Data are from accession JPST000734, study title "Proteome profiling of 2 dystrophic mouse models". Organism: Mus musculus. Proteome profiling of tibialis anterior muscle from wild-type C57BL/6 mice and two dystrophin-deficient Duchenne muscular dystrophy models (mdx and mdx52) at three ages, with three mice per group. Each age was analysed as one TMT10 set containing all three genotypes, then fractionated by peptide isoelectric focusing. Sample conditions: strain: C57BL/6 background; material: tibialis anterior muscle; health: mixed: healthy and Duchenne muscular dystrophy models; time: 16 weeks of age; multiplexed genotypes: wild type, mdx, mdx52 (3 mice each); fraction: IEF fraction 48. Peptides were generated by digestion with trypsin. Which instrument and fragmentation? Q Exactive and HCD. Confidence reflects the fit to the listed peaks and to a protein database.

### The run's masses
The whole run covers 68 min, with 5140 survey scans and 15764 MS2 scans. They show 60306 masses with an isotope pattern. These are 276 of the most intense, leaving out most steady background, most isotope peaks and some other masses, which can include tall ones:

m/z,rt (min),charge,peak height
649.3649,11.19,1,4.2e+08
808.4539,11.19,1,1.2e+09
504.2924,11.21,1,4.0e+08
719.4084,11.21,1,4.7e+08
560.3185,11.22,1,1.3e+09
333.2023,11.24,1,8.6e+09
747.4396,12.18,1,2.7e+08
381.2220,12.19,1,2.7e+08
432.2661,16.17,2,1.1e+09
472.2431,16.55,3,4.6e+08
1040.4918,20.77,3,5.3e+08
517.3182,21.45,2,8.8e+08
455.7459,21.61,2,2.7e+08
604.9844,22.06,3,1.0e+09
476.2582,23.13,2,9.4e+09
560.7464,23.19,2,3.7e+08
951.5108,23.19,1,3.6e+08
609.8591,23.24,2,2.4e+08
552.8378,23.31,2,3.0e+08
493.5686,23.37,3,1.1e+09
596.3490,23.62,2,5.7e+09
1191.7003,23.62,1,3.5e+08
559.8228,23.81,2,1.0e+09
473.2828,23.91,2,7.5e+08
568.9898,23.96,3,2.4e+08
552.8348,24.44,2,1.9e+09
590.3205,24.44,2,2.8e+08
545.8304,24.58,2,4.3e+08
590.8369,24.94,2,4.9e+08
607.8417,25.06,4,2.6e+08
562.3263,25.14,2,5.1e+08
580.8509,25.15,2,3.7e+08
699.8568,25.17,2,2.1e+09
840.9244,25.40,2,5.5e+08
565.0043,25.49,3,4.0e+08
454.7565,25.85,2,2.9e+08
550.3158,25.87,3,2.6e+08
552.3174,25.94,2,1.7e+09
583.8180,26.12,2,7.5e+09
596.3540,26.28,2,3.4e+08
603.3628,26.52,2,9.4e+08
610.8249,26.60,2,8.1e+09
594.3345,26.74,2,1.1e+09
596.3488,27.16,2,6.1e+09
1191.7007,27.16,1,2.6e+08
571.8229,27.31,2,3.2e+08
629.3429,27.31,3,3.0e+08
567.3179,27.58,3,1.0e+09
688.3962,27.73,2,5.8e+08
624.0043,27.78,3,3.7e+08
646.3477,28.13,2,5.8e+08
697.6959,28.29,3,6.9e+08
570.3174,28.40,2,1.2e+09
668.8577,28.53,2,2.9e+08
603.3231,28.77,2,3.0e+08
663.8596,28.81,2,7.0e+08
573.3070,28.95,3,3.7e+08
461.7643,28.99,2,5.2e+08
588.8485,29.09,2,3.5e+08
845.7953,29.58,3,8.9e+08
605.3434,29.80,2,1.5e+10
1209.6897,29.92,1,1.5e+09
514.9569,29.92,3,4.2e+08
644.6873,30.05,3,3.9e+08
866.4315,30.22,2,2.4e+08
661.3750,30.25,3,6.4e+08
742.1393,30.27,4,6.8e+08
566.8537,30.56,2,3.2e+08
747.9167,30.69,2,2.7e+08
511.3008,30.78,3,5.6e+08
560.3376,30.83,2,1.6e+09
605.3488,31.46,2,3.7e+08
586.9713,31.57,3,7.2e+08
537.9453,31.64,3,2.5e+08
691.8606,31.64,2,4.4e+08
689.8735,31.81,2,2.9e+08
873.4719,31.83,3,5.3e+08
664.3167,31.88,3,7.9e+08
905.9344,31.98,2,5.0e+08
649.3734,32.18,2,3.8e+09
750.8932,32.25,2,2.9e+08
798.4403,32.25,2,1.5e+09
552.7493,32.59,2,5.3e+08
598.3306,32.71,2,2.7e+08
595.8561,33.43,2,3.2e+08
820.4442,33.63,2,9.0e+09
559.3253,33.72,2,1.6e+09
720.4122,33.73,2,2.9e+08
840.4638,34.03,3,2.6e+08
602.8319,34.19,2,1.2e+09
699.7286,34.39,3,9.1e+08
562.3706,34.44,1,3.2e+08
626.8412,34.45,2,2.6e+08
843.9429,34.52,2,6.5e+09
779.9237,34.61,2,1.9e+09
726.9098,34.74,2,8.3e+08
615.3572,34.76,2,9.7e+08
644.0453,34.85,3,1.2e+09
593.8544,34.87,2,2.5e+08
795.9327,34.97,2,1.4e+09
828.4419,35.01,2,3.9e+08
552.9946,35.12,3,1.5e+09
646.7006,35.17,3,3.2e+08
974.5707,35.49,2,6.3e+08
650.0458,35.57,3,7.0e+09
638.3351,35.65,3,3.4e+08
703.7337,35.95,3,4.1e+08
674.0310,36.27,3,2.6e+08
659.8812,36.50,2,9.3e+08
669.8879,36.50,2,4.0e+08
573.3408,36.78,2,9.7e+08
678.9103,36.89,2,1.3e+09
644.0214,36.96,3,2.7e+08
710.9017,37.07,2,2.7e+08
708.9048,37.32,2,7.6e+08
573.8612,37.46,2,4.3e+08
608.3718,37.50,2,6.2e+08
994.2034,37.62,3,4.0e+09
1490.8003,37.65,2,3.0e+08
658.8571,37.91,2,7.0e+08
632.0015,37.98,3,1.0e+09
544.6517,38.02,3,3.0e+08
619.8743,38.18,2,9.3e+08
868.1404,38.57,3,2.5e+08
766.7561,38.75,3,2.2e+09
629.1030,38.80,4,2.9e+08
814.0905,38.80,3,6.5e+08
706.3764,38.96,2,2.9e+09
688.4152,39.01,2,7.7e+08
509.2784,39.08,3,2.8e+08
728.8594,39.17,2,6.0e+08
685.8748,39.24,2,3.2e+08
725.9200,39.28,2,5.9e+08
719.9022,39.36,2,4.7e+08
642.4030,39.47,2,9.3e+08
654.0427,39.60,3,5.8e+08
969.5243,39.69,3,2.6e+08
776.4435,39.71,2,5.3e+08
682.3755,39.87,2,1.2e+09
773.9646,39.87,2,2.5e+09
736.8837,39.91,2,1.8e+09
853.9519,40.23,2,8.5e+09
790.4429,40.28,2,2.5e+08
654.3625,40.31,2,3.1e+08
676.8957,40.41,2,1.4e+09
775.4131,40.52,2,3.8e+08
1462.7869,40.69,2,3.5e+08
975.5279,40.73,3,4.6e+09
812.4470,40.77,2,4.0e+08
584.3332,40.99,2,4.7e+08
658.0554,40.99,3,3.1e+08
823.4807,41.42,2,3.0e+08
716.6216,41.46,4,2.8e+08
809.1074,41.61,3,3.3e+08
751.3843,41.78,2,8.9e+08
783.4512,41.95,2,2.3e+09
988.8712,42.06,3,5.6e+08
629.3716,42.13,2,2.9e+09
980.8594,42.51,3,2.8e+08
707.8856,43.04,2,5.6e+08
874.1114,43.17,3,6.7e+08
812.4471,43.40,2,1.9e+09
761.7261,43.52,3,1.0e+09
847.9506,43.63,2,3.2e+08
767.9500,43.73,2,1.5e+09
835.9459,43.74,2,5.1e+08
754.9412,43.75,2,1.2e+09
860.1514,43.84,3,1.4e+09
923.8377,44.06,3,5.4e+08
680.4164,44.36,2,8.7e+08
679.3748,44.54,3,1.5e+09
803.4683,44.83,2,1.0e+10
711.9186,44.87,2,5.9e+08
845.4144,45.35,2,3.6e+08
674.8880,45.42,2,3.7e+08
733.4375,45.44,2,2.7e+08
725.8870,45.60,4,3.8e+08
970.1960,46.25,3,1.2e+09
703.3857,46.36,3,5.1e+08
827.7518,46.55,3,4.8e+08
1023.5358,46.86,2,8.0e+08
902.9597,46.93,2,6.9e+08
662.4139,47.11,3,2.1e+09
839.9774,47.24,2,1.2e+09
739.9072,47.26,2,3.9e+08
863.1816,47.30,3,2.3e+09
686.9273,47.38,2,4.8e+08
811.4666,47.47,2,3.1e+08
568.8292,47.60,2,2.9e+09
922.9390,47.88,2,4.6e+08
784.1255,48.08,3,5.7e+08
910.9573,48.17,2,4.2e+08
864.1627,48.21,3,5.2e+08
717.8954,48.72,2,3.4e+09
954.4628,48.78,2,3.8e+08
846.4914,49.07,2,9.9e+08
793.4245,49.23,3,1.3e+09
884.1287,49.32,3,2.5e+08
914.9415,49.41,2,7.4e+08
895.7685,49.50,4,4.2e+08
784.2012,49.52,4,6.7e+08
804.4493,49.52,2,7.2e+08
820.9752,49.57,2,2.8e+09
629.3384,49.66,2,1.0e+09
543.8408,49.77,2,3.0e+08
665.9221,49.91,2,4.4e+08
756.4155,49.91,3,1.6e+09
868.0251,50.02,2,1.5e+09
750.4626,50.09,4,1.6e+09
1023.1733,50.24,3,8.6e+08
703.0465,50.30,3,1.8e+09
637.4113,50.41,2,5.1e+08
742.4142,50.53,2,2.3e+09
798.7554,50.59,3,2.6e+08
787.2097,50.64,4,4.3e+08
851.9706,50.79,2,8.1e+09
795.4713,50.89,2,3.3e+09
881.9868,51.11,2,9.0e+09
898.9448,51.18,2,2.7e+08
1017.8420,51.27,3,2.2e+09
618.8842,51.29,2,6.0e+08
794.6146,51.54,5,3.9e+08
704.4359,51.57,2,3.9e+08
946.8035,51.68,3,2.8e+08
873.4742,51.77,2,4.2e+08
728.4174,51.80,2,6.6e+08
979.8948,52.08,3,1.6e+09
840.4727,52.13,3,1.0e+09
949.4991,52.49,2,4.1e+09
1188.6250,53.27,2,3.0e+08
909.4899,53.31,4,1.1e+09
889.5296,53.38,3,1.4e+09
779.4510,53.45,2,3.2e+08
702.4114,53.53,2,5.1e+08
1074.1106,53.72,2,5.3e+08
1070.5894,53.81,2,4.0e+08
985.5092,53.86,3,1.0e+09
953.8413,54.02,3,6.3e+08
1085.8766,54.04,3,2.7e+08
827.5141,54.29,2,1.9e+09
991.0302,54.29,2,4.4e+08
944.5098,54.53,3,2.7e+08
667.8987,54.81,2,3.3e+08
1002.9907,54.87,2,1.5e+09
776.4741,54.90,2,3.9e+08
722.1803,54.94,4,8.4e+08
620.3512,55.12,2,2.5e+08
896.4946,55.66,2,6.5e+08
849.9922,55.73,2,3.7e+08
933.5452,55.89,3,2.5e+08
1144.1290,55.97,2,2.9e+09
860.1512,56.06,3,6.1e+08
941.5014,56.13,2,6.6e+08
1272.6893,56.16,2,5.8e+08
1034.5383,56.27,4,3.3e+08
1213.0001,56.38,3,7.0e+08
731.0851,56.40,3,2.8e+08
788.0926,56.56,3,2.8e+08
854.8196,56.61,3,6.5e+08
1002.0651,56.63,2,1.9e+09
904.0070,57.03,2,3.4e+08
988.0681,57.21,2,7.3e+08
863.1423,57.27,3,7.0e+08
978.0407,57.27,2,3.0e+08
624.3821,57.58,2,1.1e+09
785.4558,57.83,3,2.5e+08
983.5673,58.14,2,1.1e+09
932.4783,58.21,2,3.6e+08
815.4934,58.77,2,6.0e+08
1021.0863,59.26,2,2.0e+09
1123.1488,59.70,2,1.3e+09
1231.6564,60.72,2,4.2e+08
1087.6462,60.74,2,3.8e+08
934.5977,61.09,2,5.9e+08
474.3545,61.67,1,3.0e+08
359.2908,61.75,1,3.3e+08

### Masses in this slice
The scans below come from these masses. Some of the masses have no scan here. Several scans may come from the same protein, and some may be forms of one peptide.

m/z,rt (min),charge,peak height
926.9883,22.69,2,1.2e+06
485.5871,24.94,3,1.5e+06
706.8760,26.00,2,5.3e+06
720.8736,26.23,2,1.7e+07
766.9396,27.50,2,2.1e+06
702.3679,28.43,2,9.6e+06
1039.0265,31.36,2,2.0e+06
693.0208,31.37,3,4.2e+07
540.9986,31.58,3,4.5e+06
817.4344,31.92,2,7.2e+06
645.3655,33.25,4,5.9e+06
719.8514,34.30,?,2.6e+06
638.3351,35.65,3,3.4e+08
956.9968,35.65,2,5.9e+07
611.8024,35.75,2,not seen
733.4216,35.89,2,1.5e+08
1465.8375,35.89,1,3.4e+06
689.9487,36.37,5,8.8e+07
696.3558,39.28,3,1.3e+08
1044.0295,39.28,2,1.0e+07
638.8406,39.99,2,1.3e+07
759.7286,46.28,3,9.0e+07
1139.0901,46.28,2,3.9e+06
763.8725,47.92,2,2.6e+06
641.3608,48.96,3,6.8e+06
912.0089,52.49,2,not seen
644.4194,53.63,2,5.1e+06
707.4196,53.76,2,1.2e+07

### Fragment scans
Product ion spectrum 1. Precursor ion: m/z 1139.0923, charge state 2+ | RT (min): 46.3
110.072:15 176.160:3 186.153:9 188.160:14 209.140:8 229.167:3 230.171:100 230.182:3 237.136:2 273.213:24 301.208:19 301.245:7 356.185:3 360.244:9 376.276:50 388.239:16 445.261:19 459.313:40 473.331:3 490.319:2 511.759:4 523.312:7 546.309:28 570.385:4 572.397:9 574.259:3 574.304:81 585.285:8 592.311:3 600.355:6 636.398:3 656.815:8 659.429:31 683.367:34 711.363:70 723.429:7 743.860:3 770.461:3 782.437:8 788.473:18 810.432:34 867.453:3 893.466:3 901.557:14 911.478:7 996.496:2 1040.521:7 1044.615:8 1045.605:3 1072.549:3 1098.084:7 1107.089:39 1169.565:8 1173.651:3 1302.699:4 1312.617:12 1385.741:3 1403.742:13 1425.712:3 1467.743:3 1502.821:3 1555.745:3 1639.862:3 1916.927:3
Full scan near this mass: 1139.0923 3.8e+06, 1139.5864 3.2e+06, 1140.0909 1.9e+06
Match: (tmt)-ASGEHVTEEE(me)IESLM(ox)K(tmt) (very likely, 90%)
Protein: Troponin C, skeletal muscle (Tnnc2, P20801)
Identified fragments:
  230.17 tag ion
  574.30 b4
  711.36 b5
  376.28 y1
  459.31 y2-CH4SO
  1107.09 precursor-CH4SO^2
  683.37 a5
  810.43 b6
  659.43 y4-CH4SO
  546.31 a4
  273.21 a1
  445.26 b3
  301.21 b1
  788.47 y5-CH4SO
  388.24 b2
  110.07 H immonium
  901.56 y6-CH4SO
  1403.74 y10-CH4SO
  1312.62 b10
  572.40 y3-CH4SO
  360.24 a2
  209.14 int HV-CO
  656.82 b10^2
  585.29 b9^2
  1044.62 y7-CH4SO
  1169.57 b9
  782.44 a6
  1040.52 b8
  911.48 b7
  523.31 y2
  723.43 y4
  511.76 b8-H2O^2
  1302.70 y9-CH4SO
  1467.74 y10
  636.40 y3
  893.47 b7-H2O
  1425.71 b11
  1173.65 y8-CH4SO
  1502.82 y11-CH4SO
  237.14 int HV

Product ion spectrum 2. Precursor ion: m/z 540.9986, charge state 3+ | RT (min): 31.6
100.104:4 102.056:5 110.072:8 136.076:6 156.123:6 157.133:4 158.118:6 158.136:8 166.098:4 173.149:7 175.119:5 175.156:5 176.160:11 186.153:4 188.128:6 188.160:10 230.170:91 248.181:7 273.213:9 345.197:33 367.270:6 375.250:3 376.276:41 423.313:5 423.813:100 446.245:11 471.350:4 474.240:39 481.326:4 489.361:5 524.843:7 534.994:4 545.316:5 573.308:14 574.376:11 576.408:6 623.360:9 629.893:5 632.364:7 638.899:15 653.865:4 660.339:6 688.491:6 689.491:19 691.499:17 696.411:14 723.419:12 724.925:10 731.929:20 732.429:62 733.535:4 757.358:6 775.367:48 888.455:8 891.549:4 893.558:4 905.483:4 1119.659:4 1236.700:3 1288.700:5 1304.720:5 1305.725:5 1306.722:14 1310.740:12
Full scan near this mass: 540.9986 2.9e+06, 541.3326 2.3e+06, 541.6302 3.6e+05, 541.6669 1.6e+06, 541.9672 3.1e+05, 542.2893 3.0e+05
Match: (tmt)-VSEDDLK(tmt)K(tmt) (very likely, 90%)
Protein: 24-hydroxycholesterol 7-alpha-hydroxylase (Cyp39a1, Q9JKJ9)
Identified fragments:
  423.81 y3^2
  230.17 tag ion
  775.37 b5
  376.28 y1
  623.36 b7^2
  888.46 b6
  660.34 b4
  367.27 y2^2
  757.36 b5-H2O
  545.32 b3
  102.06 E immonium
  481.33 y4^2
  534.99 precursor-H2O^3
  733.54 y2

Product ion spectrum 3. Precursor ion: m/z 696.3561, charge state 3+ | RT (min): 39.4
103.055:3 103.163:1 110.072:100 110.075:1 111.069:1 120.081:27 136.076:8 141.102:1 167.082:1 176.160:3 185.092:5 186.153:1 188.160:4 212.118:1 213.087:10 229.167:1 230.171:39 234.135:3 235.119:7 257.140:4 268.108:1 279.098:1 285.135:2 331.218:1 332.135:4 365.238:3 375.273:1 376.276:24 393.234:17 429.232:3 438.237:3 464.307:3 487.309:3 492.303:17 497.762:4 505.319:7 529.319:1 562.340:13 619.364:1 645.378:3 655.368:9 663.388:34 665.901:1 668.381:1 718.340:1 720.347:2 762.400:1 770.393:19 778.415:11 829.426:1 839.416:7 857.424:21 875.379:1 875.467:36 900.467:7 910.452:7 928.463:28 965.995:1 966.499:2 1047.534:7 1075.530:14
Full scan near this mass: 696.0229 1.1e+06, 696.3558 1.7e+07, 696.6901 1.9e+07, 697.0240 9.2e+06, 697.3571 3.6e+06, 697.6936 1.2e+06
Match: (tmt)-YVYDSAFHPDTGEK(tmt) (near certain, 99%)
Protein: Sideroflexin-3 (Sfxn3, Q91V61)
Identified fragments:
  110.07 H immonium
  230.17 tag ion
  875.47 y6
  663.39 y4
  928.46 b6
  120.08 F immonium
  376.28 y1
  857.42 b5
  770.39 b4
  393.23 b1
  492.30 b2
  1075.53 b7
  562.34 y3
  778.42 y5
  213.09 int PD
  655.37 b3
  136.08 Y immonium
  910.45 b6-H2O
  505.32 y2
  900.47 a6
  1047.53 a7
  235.12 int HP
  839.42 b5-H2O
  185.09 int PD-CO
  497.76 y7-H2O^2
  257.14 int FH-CO
  365.24 a1
  429.23 y6-H2O^2
  464.31 a2
  438.24 y6^2
  645.38 y4-H2O
  487.31 y2-H2O
  285.14 int FH
  829.43 a5
  279.10 int YD

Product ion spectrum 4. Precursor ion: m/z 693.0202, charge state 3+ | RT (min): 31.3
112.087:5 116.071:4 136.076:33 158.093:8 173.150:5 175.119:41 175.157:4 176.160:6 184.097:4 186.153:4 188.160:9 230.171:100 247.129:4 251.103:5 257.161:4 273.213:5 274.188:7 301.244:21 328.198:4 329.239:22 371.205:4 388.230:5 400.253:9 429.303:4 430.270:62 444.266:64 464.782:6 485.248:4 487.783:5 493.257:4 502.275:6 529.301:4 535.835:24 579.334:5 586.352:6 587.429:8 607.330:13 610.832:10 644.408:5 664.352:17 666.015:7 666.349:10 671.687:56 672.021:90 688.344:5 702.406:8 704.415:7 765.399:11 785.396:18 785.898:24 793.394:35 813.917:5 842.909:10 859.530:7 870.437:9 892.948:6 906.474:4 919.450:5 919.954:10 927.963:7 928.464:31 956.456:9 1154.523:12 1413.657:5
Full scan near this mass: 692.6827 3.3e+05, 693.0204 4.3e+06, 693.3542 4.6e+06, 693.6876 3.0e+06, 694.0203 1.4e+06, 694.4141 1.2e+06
Match: (tmt)-VDYGEYM(ox)DK(tmt)NNVR (near certain, 99%)
Protein: Single-stranded DNA-binding protein, mitochondrial (Ssbp1, Q9CYR0)
Identified fragments:
  230.17 tag ion
  672.02 precursor-CH4SO^3 M+1
  444.27 b2
  430.27 y5^2
  671.69 precursor-CH4SO^3
  175.12 y1
  793.39 b5
  136.08 Y immonium
  928.46 a6
  329.24 b1
  301.24 a1
  664.35 b4
  607.33 b3
  1154.52 b8-CH4SO
  765.40 a5
  956.46 b6
  158.09 y1-NH3
  274.19 y2
  859.53 y5
  502.28 y4
  586.35 int K(tmt)NN
  112.09 R-NH3 immonium
  579.33 a3
  388.23 y3
  487.78 y6^2
  485.25 y4-NH3
  257.16 y2-NH3
  371.21 y3-NH3

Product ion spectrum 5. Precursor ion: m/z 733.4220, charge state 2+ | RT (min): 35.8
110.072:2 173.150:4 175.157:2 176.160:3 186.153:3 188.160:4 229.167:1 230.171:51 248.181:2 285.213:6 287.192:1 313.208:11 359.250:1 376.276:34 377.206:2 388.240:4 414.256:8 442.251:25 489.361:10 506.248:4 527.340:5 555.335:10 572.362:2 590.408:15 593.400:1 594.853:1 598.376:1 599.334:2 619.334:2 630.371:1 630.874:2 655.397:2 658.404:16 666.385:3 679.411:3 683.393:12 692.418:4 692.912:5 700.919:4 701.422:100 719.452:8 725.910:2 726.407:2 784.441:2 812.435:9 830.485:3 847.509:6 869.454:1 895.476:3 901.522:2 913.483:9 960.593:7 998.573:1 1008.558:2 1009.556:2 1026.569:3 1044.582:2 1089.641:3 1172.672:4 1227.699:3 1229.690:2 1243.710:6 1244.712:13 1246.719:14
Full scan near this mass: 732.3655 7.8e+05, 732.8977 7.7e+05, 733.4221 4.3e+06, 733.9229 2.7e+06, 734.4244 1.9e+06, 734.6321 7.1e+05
Match: (tmt)-M(ox)ELQETIK(tmt) (near certain, 99%)
Protein: NADH dehydrogenase [ubiquinone] 1 alpha subcomplex subunit 6 (Ndufa6, Q9CQZ5)
Identified fragments:
  701.42 precursor-CH4SO^2
  230.17 tag ion
  376.28 y1
  442.25 b2-CH4SO
  590.41 y3
  683.39 b4-CH4SO
  555.34 b3-CH4SO
  489.36 y2
  812.44 b5-CH4SO
  913.48 b6-CH4SO
  719.45 y4
  960.59 y6
  847.51 y5
  506.25 b2
  830.49 y5-NH3
  1026.57 b7-CH4SO
  1089.64 y7
  377.21 b1
  619.33 b3
  359.25 y1-NH3

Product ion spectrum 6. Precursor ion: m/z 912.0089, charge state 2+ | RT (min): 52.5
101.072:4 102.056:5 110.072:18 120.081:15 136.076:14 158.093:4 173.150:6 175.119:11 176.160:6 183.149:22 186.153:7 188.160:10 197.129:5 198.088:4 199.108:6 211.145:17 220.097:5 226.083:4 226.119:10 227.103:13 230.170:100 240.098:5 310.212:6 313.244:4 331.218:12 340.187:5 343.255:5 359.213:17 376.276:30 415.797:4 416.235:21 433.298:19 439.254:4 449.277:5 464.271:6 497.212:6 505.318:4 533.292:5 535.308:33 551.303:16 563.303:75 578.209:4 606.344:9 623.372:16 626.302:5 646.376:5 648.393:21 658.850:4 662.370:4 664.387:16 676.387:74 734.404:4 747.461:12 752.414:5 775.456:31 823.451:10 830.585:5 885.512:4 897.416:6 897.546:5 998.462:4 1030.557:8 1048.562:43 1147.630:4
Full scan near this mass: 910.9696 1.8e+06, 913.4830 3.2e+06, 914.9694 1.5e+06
Match: (tmt)-EGFLVPQAEW(kyn)GK(tmt) (very likely, 90%)
Protein: Cytosolic endo-beta-N-acetylglucosaminidase (Engase, Q8BX80)
Identified fragments:
  230.17 tag ion
  563.30 b3
  676.39 b4
  1048.56 y7
  535.31 a3
  775.46 b5
  376.28 y1
  416.24 b2
  648.39 a4
  433.30 y2
  359.21 b1
  623.37 y3
  120.08 F immonium
  747.46 a5
  331.22 a1
  226.12 int PQ
  823.45 y5
  606.34 y3-NH3
  1030.56 y7-H2O
  310.21 int LVP
  752.41 y4
  197.13 int VP
  102.06 E immonium
  1147.63 y8
  101.07 Q immonium
  734.40 y4-H2O

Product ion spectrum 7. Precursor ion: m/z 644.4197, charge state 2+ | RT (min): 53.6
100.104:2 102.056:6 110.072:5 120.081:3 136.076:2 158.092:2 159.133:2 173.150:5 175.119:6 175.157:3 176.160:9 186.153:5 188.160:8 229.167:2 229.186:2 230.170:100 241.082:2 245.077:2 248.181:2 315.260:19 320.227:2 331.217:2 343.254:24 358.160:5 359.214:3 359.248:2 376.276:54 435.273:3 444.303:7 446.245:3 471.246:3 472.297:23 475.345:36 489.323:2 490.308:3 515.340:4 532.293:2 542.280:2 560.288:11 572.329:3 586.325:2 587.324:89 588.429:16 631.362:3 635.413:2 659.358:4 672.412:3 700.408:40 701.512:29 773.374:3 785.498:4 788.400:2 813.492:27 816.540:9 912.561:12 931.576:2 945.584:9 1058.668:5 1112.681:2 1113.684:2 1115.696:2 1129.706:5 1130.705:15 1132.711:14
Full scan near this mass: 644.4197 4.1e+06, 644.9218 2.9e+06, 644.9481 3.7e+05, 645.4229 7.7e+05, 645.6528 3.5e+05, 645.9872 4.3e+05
Match: (tmt)-LEDLIVK(tmt) (near certain, 99%)
Protein: Acetyl-CoA acetyltransferase, mitochondrial (Acat1, Q8QZT1)
Identified fragments:
  230.17 tag ion
  587.32 b3
  376.28 y1
  700.41 b4
  475.35 y2
  701.51 y4
  813.49 b5
  343.25 b1
  472.30 b2
  315.26 a1
  588.43 y3
  912.56 b6
  816.54 y5
  945.58 y6
  444.30 a2
  102.06 E immonium
  358.16 int EDL
  785.50 a5
  672.41 a4
  471.25 int EDLI
  359.25 y1-NH3
  635.41 precursor-H2O^2
  245.08 int ED

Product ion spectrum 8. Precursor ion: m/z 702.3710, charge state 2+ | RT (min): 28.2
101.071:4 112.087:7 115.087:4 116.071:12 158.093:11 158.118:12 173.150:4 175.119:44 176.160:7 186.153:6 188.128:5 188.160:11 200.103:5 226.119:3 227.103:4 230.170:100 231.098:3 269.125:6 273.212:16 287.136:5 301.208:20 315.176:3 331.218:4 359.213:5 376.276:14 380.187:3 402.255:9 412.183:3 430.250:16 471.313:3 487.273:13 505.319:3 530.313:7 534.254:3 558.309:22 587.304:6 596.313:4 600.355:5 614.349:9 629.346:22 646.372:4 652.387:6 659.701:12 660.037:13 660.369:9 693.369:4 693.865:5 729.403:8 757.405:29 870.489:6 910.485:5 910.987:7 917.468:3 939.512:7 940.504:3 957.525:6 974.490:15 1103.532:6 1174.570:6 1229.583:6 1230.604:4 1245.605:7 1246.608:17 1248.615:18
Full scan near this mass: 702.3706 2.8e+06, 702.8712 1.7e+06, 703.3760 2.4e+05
Match: (tmt)-AEGAAQLSE(me)ER (likely, 80%) or (tmt)-AEGAAQLSEE(me)R (long shot, 10%)
The fragments leave the site open.
Protein: Bcl-2-like protein 13 (Bcl2l13, P59017)
Identified fragments (best match):
  230.17 tag ion
  175.12 y1
  757.41 b6
  629.35 b5
  558.31 b4
  301.21 b1
  273.21 a1
  430.25 b2
  974.49 y9
  487.27 b3
  158.09 y1-NH3
  402.26 a2
  939.51 b8-H2O
  112.09 R-NH3 immonium
  530.31 a4
  1103.53 y10
  957.53 b8
  870.49 b7
  200.10 int AQ
  287.14 y2-NH3
  693.87 precursor-H2O^2 M+1
  693.37 precursor-H2O^2
  101.07 Q immonium
  231.10 int SE(me)
  534.25 y4
  917.47 y8

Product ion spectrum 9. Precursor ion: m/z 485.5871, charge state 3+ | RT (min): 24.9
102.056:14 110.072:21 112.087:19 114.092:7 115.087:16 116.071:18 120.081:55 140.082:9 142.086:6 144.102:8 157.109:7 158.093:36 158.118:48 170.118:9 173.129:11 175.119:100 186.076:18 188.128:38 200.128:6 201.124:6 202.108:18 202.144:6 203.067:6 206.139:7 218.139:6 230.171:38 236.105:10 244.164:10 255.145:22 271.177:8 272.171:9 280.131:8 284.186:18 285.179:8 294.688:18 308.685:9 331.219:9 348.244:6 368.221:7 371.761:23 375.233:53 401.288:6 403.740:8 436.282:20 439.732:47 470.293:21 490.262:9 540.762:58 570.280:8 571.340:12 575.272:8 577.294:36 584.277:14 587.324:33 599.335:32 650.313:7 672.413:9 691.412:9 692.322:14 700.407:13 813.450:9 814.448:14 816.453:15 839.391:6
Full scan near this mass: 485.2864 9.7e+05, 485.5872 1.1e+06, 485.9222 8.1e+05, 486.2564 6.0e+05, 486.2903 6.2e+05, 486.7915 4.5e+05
Match: (tmt)-TREFDSDSLR (near certain, 99%)
Protein: Ankyrin-3 (Ank3, G5E8K5)
Identified fragments:
  175.12 y1
  540.76 b7^2
  120.08 F immonium
  375.23 y3
  439.73 b5^2
  230.17 tag ion
  577.29 y5
  158.09 y1-NH3
  599.34 b3-NH3
  470.29 b2-NH3
  112.09 R-NH3 immonium
  692.32 y6
  584.28 b8^2
  102.06 E immonium
  173.13 int SL-CO
  244.16 b2^2
  490.26 y4
  331.22 b1
  308.69 b3^2
  575.27 b8-H2O^2
  271.18 y2-NH3
  157.11 y1-H2O
  201.12 int SL
  839.39 y7
  203.07 int DS

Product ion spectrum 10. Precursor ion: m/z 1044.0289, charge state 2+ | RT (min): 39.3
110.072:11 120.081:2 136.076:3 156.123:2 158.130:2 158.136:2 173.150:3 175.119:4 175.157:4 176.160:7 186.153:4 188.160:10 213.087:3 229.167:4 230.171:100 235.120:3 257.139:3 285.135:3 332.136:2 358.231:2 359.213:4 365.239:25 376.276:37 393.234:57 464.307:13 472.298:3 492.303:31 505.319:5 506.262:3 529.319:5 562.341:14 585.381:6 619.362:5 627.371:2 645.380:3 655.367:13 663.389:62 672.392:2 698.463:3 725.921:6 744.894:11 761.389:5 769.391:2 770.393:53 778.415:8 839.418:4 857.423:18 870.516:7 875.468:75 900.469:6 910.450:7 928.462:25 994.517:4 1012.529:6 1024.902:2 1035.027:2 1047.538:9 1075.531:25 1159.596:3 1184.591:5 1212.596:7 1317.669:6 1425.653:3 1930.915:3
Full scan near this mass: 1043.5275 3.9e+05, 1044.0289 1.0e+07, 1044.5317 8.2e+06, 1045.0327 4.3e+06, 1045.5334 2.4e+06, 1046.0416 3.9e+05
Same neutral mass as scan 3, in a different charge state and at about the same time. Recurring here: scan 3's b6, b7, y1, y2, y3, y4, y5 and y6.
Match: (tmt)-YVYDSAFHPDTGEK(tmt) (near certain, 99%)
Protein: Sideroflexin-3 (Sfxn3, Q91V61)
Identified fragments:
  230.17 tag ion
  875.47 y6
  663.39 y4
  393.23 b1
  770.39 b4
  376.28 y1
  492.30 b2
  928.46 b6
  365.24 a1
  1075.53 b7
  857.42 b5
  562.34 y3
  655.37 b3
  464.31 a2
  110.07 H immonium
  1047.54 a7
  778.42 y5
  1212.60 b8
  910.45 b6-H2O
  900.47 a6
  1317.67 y10
  1012.53 y7
  505.32 y2
  1184.59 a8
  761.39 y5-NH3
  839.42 b5-H2O
  994.52 y7-H2O
  285.14 int FH
  645.38 y4-H2O
  136.08 Y immonium
  235.12 int HP
  1159.60 y8
  213.09 int PD
  257.14 int FH-CO
  120.08 F immonium
  627.37 a3
  1035.03 precursor-H2O^2

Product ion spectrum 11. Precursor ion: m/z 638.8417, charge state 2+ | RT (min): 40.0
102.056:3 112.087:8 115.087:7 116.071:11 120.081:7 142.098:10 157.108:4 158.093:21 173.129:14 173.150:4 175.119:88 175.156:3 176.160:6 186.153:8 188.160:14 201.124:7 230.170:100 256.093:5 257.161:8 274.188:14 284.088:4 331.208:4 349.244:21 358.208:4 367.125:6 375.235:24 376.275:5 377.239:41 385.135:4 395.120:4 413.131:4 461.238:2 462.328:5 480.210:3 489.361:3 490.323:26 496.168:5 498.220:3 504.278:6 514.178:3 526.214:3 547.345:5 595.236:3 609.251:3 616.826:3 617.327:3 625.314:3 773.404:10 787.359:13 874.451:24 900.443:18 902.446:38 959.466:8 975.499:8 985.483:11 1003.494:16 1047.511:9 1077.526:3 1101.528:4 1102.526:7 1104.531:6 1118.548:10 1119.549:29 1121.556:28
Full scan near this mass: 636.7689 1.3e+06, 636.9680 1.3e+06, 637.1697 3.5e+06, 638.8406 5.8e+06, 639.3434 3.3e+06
Match: (tmt)-FLGD(-h2o)EETVR (likely, 80%) or (tmt)-FLGDE(-h2o)ETVR (long shot, 10%)
The fragments leave the site open.
Protein: Phosphoglycerate mutase 2 (Pgam2, O70250) (or a close relative)
Identified fragments (best match):
  230.17 tag ion
  175.12 y1
  377.24 b1
  902.45 b6
  490.32 b2
  375.24 y3
  874.45 a6
  349.24 a1
  158.09 y1-NH3
  900.44 y8
  1003.49 b7
  173.13 int TV-CO
  274.19 y2
  787.36 y7
  985.48 b7-H2O
  773.40 b5
  975.50 a7
  112.09 R-NH3 immonium
  257.16 y2-NH3
  201.12 int TV
  120.08 F immonium
  504.28 y4
  547.35 b3
  462.33 a2
  157.11 y1-H2O
  284.09 int GD(-h2o)E
  413.13 int GD(-h2o)EE
  358.21 y3-NH3
  102.06 E immonium

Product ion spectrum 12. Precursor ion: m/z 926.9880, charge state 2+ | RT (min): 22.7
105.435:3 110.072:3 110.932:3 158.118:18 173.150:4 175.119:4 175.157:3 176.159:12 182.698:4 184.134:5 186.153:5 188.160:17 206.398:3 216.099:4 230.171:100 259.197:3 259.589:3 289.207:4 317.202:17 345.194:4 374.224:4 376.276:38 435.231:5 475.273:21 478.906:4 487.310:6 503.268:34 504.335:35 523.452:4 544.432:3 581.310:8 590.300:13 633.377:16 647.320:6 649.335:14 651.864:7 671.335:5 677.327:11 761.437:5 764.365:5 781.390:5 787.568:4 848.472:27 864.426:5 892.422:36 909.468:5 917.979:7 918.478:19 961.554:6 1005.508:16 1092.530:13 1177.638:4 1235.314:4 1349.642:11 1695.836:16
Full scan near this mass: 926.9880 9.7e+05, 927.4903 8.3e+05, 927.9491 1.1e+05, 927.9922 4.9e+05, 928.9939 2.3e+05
Match: (tmt)-SGESSSQLSQEQK(tmt) (near certain, 99%)
Protein: Protein phosphatase 1 regulatory subunit 21 (Ppp1r21, Q3TDD9)
Identified fragments:
  230.17 tag ion
  376.28 y1
  892.42 b7
  504.34 y2
  503.27 b3
  848.47 y5
  475.27 a3
  918.48 precursor-NH3^2
  317.20 b1
  1005.51 b8
  633.38 y3
  649.34 a5
  1092.53 b9
  590.30 b4
  677.33 b5
  1349.64 b11
  917.98 precursor-H2O^2
  961.55 y6
  487.31 y2-NH3
  764.37 b6
  761.44 y4
  864.43 a7
  374.22 b2
  216.10 int SQ
  289.21 a1

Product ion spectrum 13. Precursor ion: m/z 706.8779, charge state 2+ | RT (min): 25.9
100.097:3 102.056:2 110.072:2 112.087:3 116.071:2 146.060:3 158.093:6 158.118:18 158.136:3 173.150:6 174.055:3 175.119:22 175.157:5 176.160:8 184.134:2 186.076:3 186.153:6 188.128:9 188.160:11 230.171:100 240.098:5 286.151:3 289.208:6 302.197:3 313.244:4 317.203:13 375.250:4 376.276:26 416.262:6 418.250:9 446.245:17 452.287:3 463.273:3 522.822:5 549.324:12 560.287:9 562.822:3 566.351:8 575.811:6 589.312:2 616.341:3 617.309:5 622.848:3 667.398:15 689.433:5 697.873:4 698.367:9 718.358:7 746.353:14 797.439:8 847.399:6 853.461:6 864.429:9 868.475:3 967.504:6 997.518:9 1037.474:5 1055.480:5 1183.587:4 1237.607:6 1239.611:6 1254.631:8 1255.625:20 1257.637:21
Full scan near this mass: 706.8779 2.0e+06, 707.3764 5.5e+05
Match: (tmt)-SENGETW(kyn)K(tmt) (very likely, 90%)
Protein: Ankyrin-3 (Ank3, G5E8K5)
Identified fragments:
  230.17 tag ion
  376.28 y1
  446.25 b2
  667.40 y3
  746.35 b5
  317.20 b1
  549.32 y2-NH3
  418.25 a2
  560.29 b3
  698.37 precursor-NH3^2
  566.35 y2
  718.36 a5
  289.21 a1
  847.40 b6
  853.46 y5
  967.50 y6
  617.31 b4
  1037.47 b7
  697.87 precursor-H2O^2
  589.31 a4
  102.06 E immonium

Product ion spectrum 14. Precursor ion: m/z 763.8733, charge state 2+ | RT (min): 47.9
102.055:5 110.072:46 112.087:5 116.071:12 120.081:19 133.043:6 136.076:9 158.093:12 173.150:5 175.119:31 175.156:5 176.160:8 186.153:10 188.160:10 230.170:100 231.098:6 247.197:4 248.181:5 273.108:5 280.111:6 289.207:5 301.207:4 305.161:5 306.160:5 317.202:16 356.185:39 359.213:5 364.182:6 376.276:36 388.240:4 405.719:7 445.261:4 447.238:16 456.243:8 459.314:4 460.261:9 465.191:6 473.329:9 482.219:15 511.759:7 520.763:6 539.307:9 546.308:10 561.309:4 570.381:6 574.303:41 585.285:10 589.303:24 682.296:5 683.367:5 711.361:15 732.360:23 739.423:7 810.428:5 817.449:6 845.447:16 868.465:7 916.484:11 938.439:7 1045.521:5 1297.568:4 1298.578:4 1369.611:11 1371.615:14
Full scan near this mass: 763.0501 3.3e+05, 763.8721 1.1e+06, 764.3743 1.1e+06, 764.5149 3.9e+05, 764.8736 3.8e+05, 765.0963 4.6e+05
Match: (tmt)-SE(me)EE(me)LAEC(cam)FR (very likely, 85%)
Protein: Troponin C, skeletal muscle (Tnnc2, P20801)
Identified fragments:
  230.17 tag ion
  175.12 y1
  589.30 b3
  732.36 b4
  120.08 F immonium
  845.45 b5
  317.20 b1
  482.22 y3
  158.09 y1-NH3
  916.48 b6
  460.26 b2
  938.44 y7
  465.19 y3-NH3
  817.45 a5
  133.04 C(cam) immonium
  289.21 a1
  305.16 y2-NH3
  112.09 R-NH3 immonium
  682.30 y5
  102.06 E immonium
  1045.52 b7
  561.31 a3

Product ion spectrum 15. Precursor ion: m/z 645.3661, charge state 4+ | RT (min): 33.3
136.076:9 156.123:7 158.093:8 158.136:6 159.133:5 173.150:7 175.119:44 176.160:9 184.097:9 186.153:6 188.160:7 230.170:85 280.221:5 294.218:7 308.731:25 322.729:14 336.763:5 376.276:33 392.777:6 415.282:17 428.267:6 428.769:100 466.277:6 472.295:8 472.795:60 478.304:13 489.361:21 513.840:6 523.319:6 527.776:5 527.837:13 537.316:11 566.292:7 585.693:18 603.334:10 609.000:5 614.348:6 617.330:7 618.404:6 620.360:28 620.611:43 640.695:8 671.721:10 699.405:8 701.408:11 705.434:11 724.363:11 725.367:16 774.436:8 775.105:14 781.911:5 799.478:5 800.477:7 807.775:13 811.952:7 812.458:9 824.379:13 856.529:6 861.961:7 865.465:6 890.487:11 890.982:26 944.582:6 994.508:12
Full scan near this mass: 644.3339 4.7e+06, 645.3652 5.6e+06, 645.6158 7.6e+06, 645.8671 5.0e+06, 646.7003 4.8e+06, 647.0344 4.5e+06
Match: (tmt)-GK(tmt)PDVVVK(tmt)EDEEYK(succ)R (likely, 75%)
Protein: Acetyl-CoA acetyltransferase, mitochondrial (Acat1, Q8QZT1), if the peptide is right
Identified fragments:
  428.77 b4^2
  230.17 tag ion
  175.12 y1
  585.69 b10^3
  322.73 b2^2
  478.30 b5^2
  527.84 b6^2
  824.38 y5
  701.41 int VK(tmt)ED
  671.72 b12^3
  136.08 Y immonium
  158.09 y1-NH3
  861.96 y11^2
  566.29 y3
  856.53 b4

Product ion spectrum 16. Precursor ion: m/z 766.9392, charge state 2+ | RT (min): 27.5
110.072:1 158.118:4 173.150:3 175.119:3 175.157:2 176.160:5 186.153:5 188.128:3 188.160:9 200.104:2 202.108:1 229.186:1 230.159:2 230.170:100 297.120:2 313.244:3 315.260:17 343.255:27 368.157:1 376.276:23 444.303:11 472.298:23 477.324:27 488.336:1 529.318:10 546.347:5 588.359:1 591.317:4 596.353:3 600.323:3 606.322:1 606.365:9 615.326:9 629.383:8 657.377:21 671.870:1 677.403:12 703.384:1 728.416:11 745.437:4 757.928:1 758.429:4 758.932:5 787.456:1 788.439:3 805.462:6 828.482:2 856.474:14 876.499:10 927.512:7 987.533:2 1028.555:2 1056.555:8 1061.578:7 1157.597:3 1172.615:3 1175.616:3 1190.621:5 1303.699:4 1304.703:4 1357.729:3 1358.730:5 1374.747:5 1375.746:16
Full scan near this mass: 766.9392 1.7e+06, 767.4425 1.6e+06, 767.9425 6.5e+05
Match: (tmt)-LEGQAQAETK(tmt) (near certain, 99%)
Protein: Pescadillo homolog (Pes1, Q9EQ61)
Identified fragments:
  230.17 tag ion
  477.32 y2
  343.26 b1
  376.28 y1
  472.30 b2
  657.38 b4
  315.26 a1
  856.47 b6
  677.40 y4
  444.30 a2
  728.42 b5
  876.50 y6
  529.32 b3
  606.37 y3
  629.38 a4
  1056.56 b8
  927.51 b7
  1061.58 y8
  805.46 y5
  758.93 precursor-NH3^2 M+1
  1190.62 y9
  758.43 precursor-NH3^2
  788.44 y5-NH3
  1172.62 y9-H2O
  1157.60 b9
  1028.56 a8
  828.48 a6
  987.53 y7-NH3
  200.10 int QA
  757.93 precursor-H2O^2
  588.36 y3-H2O
  787.46 y5-H2O

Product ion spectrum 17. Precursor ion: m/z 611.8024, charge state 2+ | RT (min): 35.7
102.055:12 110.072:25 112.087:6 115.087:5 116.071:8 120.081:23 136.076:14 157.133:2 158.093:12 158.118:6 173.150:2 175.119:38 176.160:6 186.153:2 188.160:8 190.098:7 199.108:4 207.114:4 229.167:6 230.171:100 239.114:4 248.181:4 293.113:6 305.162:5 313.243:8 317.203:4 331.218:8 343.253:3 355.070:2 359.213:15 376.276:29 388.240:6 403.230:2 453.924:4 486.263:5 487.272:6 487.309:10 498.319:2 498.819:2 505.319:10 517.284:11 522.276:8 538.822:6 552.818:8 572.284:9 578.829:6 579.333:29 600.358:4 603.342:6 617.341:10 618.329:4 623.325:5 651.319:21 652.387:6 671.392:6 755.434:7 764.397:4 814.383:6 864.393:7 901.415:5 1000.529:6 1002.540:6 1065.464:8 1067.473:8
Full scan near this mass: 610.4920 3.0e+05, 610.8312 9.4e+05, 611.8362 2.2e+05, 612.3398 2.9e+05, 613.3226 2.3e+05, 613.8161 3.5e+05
Match: (tmt)-EYEYSFR (likely, 75%)
Protein: Multivesicular body subunit 12B (Mvb12b, Q6KAU4), if the peptide is right
Identified fragments:
  230.17 tag ion
  175.12 y1
  120.08 F immonium
  651.32 b3
  359.21 b1
  136.08 Y immonium
  102.06 E immonium
  158.09 y1-NH3
  572.28 y4
  522.28 b2
  331.22 a1
  864.39 y6
  814.38 b4
  112.09 R-NH3 immonium
  623.33 a3
  901.42 b5
  305.16 y2-NH3

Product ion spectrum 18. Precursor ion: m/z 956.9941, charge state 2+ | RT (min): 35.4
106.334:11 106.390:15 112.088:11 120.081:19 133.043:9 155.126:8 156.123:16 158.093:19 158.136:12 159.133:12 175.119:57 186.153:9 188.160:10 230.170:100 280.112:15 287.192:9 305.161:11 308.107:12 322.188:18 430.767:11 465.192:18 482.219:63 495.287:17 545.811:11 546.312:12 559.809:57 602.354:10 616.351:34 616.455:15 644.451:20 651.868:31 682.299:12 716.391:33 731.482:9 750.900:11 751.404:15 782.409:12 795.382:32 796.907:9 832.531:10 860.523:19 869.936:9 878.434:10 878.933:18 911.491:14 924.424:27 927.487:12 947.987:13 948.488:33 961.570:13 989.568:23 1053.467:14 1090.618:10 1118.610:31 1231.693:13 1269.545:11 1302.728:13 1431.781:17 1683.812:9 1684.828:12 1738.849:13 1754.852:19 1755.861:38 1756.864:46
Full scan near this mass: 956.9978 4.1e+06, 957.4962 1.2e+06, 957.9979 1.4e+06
Compared with scan 14, this peptide measures about 386.24 Da heavier. Recurring here: scan 14's y1, y3 and y5. Shifted by that mass: scan 14's b4 to 1118.61 (b6 here), b5 to 1231.69 (b7 here), b6 to 1302.73 (b8 here), b7 to 1431.78 (b9 here).
Match: (tmt)-GK(tmt)SEEELAEC(cam)FR (near certain, 99%)
Protein: Troponin C, skeletal muscle (Tnnc2, P20801)
Identified fragments:
  230.17 tag ion
  482.22 y3
  175.12 y1
  559.81 b6^2
  616.35 b7^2
  716.39 b9^2
  948.49 precursor-NH3^2
  795.38 y6
  1118.61 b6
  651.87 b8^2
  924.42 y7
  989.57 b5
  644.45 b2
  120.08 F immonium
  860.52 b4
  158.09 y1-NH3
  465.19 y3-NH3
  322.19 y2
  1431.78 b9
  616.46 a2
  280.11 int C(cam)F-CO
  1053.47 y8
  947.99 precursor-H2O^2
  1231.69 b7
  1302.73 b8
  961.57 a5
  682.30 y5
  308.11 int C(cam)F
  305.16 y2-NH3
  1269.55 y10
  112.09 R-NH3 immonium
  832.53 a4
  1090.62 a6
  731.48 b3
  287.19 b1
  133.04 C(cam) immonium
  869.94 b11^2

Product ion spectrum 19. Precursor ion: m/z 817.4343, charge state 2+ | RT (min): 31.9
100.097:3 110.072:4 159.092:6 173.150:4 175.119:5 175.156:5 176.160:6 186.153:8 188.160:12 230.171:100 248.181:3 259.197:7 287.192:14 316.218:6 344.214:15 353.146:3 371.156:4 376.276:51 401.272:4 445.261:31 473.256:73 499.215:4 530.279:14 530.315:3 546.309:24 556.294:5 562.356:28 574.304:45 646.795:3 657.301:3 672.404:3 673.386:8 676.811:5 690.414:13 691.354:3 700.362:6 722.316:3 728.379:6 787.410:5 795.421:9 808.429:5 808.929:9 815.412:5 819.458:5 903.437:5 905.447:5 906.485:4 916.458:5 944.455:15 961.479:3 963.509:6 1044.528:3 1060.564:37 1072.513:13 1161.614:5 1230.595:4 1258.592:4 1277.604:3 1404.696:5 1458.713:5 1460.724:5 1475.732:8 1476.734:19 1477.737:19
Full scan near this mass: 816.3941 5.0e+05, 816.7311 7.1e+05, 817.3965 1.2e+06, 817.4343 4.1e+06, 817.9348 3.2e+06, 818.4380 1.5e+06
Match: (tmt)-GGETPGSEQWK(tmt) (near certain, 99%)
Protein: C-Jun-amino-terminal kinase-interacting protein 4 (Spag9, Q58A65)
Identified fragments:
  230.17 tag ion
  473.26 b3
  376.28 y1
  574.30 b4
  1060.56 y7
  445.26 a3
  562.36 y2
  546.31 a4
  944.46 b8
  344.21 b2
  287.19 b1
  690.41 y3
  1072.51 b9
  808.93 precursor-H2O^2 M+1
  673.39 y3-NH3
  259.20 a1
  728.38 b6
  159.09 W immonium
  316.22 a2
  963.51 y6
  916.46 a8
  808.43 precursor-H2O^2
  815.41 b7
  556.29 b4-H2O
  1161.61 y8
  819.46 y4
  906.49 y5
  371.16 int PGSE
  1230.60 a10
  1258.59 b10
  499.22 int PGSEQ
  672.40 y3-H2O

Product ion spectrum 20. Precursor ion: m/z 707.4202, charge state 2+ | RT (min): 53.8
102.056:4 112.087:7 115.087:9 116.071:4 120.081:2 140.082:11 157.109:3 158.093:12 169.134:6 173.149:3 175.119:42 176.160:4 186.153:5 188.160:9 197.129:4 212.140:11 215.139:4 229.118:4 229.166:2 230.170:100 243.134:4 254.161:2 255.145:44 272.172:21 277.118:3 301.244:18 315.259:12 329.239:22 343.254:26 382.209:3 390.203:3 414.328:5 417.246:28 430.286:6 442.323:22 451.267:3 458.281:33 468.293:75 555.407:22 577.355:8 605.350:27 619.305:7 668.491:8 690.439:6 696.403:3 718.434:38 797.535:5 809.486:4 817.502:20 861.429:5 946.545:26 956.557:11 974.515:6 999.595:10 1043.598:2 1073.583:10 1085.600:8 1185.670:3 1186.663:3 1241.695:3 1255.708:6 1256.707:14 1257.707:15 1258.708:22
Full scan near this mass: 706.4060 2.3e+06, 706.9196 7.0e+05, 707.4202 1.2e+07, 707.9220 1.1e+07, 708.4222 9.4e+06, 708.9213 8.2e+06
Match: (tmt)-VEFLVEPVPR (near certain, 99%)
Protein: Cytosolic endo-beta-N-acetylglucosaminidase (Engase, Q8BX80)
Identified fragments:
  230.17 tag ion
  468.29 y4
  255.15 y2-NH3
  175.12 y1
  718.43 b4
  458.28 b2
  605.35 b3
  946.55 b6
  329.24 b1
  272.17 y2
  817.50 b5
  301.24 a1
  158.09 y1-NH3
  956.56 y8
  577.36 a3
  1085.60 y9
  112.09 R-NH3 immonium
  690.44 a4
  430.29 a2
  169.13 int PV-CO
  229.12 int VE
  809.49 y7
  197.13 int PV
  102.06 E immonium
  157.11 y1-H2O
  277.12 int EF
  696.40 y6
  451.27 y4-NH3
  390.20 int EFL
  254.16 y2-H2O
  1043.60 b7
  120.08 F immonium

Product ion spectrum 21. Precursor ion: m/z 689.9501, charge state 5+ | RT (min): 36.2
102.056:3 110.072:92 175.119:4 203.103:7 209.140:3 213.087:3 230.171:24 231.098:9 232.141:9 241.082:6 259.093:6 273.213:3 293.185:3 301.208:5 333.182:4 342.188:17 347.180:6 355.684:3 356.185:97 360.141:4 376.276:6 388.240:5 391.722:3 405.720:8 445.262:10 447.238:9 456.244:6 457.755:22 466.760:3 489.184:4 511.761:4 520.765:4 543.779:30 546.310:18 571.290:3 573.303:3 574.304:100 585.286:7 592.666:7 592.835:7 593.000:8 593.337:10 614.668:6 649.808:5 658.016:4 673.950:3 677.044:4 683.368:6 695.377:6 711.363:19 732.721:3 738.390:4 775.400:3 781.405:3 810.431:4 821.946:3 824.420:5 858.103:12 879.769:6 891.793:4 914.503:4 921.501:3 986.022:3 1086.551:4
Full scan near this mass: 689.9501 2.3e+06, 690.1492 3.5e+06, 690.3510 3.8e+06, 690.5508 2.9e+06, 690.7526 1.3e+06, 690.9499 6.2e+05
Match: no reliable match

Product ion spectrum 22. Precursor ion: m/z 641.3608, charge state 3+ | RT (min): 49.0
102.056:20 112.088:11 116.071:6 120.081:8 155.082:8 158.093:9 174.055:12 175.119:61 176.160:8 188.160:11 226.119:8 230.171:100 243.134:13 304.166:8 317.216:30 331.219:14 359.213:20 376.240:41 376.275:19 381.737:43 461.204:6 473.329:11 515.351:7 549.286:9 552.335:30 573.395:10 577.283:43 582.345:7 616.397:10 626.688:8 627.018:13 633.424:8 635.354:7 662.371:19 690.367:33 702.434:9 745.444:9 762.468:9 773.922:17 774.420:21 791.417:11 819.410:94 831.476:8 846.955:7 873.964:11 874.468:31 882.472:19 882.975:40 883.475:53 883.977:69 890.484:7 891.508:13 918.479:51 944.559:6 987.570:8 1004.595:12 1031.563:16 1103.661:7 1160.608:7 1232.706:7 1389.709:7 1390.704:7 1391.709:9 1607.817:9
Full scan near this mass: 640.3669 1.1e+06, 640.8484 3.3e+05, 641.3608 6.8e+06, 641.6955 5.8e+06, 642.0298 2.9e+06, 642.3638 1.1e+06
Match: (tmt)-EW(diox)LEVLEETK(tmt)R (very likely, 90%)
Protein: Exocyst complex component 8 (Exoc8, Q6PGF7)
Identified fragments:
  230.17 tag ion
  819.41 b4
  175.12 y1
  918.48 b5
  577.28 b2
  381.74 y4^2
  690.37 b3
  552.34 y7^2
  317.22 y3^2
  774.42 y10-NH3^2 M+1
  102.06 E immonium
  359.21 b1
  662.37 a3
  773.92 y10-NH3^2
  1031.56 b6
  331.22 a1
  891.51 y5
  243.13 int LE
  1004.60 y6
  112.09 R-NH3 immonium
  791.42 a4
  616.40 y3-NH3
  762.47 y4
  549.29 a2
  158.09 y1-NH3
  1391.71 b9 M+1
  745.44 y4-NH3
  633.42 y3
  987.57 y6-NH3
  1103.66 y7
  635.35 precursor-H2O^3
  1160.61 b7
  1390.70 b9
  515.35 y2-NH3
  1232.71 y8
  890.48 a5
  461.20 int W(diox)LE

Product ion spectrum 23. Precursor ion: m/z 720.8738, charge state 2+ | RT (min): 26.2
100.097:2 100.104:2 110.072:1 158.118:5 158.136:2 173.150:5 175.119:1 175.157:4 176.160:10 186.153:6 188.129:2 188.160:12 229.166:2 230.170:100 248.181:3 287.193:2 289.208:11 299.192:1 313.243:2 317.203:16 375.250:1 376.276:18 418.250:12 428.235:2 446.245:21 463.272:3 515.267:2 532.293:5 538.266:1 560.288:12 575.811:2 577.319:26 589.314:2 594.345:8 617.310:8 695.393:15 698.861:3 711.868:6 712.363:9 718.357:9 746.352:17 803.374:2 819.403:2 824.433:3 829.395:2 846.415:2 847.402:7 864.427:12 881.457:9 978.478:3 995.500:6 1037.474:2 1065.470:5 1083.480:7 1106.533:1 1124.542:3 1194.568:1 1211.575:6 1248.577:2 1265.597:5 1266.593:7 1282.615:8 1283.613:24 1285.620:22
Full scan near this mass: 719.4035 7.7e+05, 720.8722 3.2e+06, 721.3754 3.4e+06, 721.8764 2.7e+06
Against scan 13, this peptide measures about 27.99 Da heavier. The peaks in common include scan 13's b1, b2, b3, b4, b5, b6 and y1. Moved by the same mass: scan 13's b7 to 1065.47, y2 to 594.35, y3 to 695.39, y5 to 881.46, y6 to 995.50.
Match: (tmt)-SENGETW(diox)K(tmt) (very likely, 90%)
Protein: Ankyrin-3 (Ank3, G5E8K5)
Identified fragments:
  230.17 tag ion
  577.32 y2-NH3
  446.25 b2
  376.28 y1
  746.35 b5
  317.20 b1
  695.39 y3
  864.43 y5-NH3
  560.29 b3
  418.25 a2
  289.21 a1
  881.46 y5
  712.36 precursor-NH3^2
  718.36 a5
  617.31 b4
  594.35 y2
  847.40 b6
  995.50 y6
  711.87 precursor-H2O^2
  1065.47 b7
  532.29 a3
  1124.54 y7
  978.48 y6-NH3
  824.43 y4
  1037.47 a7
  819.40 a6
  829.40 b6-H2O
  428.24 b2-H2O
  589.31 a4
  1106.53 y7-H2O

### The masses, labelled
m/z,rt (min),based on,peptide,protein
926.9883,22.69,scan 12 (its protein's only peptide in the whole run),(tmt)-SGESSSQLSQEQK(tmt),Ppp1r21 (rests on one peptide)
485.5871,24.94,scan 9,(tmt)-TREFDSDSLR,Ank3
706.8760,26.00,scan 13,(tmt)-SENGETW(kyn)K(tmt),Ank3
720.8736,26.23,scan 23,(tmt)-SENGETW(diox)K(tmt),Ank3
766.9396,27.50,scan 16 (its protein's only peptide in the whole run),(tmt)-LEGQAQAETK(tmt),Pes1 (rests on one peptide)
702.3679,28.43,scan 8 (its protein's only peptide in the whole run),(tmt)-AEGAAQLSE(me)ER (site uncertain),Bcl2l13 (rests on one peptide)
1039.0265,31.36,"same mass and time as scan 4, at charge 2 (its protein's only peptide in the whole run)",(tmt)-VDYGEYM(ox)DK(tmt)NNVR,Ssbp1 (rests on one peptide)
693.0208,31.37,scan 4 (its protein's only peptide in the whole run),(tmt)-VDYGEYM(ox)DK(tmt)NNVR,Ssbp1 (rests on one peptide)
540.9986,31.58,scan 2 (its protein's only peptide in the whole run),(tmt)-VSEDDLK(tmt)K(tmt),Cyp39a1 (rests on one peptide)
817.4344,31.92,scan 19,(tmt)-GGETPGSEQWK(tmt),Spag9
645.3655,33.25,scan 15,(tmt)-GK(tmt)PDVVVK(tmt)EDEEYK(succ)R (uncertain),"Acat1, if the peptide is right"
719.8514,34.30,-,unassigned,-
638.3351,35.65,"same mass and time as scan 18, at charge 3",(tmt)-GK(tmt)SEEELAEC(cam)FR,Tnnc2
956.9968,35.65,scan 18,(tmt)-GK(tmt)SEEELAEC(cam)FR,Tnnc2
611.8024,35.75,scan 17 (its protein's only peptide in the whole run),(tmt)-EYEYSFR (uncertain),"Mvb12b, if the peptide is right (rests on one peptide)"
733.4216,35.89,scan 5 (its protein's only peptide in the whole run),(tmt)-M(ox)ELQETIK(tmt),Ndufa6 (rests on one peptide)
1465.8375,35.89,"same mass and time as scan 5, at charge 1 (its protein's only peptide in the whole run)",(tmt)-M(ox)ELQETIK(tmt),Ndufa6 (rests on one peptide)
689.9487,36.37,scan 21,unassigned,-
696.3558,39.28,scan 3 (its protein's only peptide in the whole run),(tmt)-YVYDSAFHPDTGEK(tmt),Sfxn3 (rests on one peptide)
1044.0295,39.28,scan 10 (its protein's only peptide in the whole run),(tmt)-YVYDSAFHPDTGEK(tmt),Sfxn3 (rests on one peptide)
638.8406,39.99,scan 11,(tmt)-FLGD(-h2o)EETVR (site uncertain),Pgam2 (or a close relative)
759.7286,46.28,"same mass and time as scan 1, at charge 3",(tmt)-ASGEHVTEEE(me)IESLM(ox)K(tmt),Tnnc2
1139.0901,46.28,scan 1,(tmt)-ASGEHVTEEE(me)IESLM(ox)K(tmt),Tnnc2
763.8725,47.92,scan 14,(tmt)-SE(me)EE(me)LAEC(cam)FR,Tnnc2
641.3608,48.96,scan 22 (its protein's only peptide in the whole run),(tmt)-EW(diox)LEVLEETK(tmt)R,Exoc8 (rests on one peptide)
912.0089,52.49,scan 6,(tmt)-EGFLVPQAEW(kyn)GK(tmt),Engase
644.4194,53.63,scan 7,(tmt)-LEDLIVK(tmt),Acat1
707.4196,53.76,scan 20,(tmt)-VEFLVEPVPR,Engase

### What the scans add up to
- Scans 1, 14 and 18: 3 peptides of Troponin C, skeletal muscle (Tnnc2, P20801). These scans cover residues 90-101 and 122-137 of its 160 residues.
- Scans 6 and 20: 2 peptides of Cytosolic endo-beta-N-acetylglucosaminidase (Engase, Q8BX80). These scans cover residues 704-725 of its 734 residues.
- Scans 9, 13 and 23: 2 peptides of Ankyrin-3 (Ank3, G5E8K5). These scans cover residues 953-962 and 1083-1090 of its 1961 residues.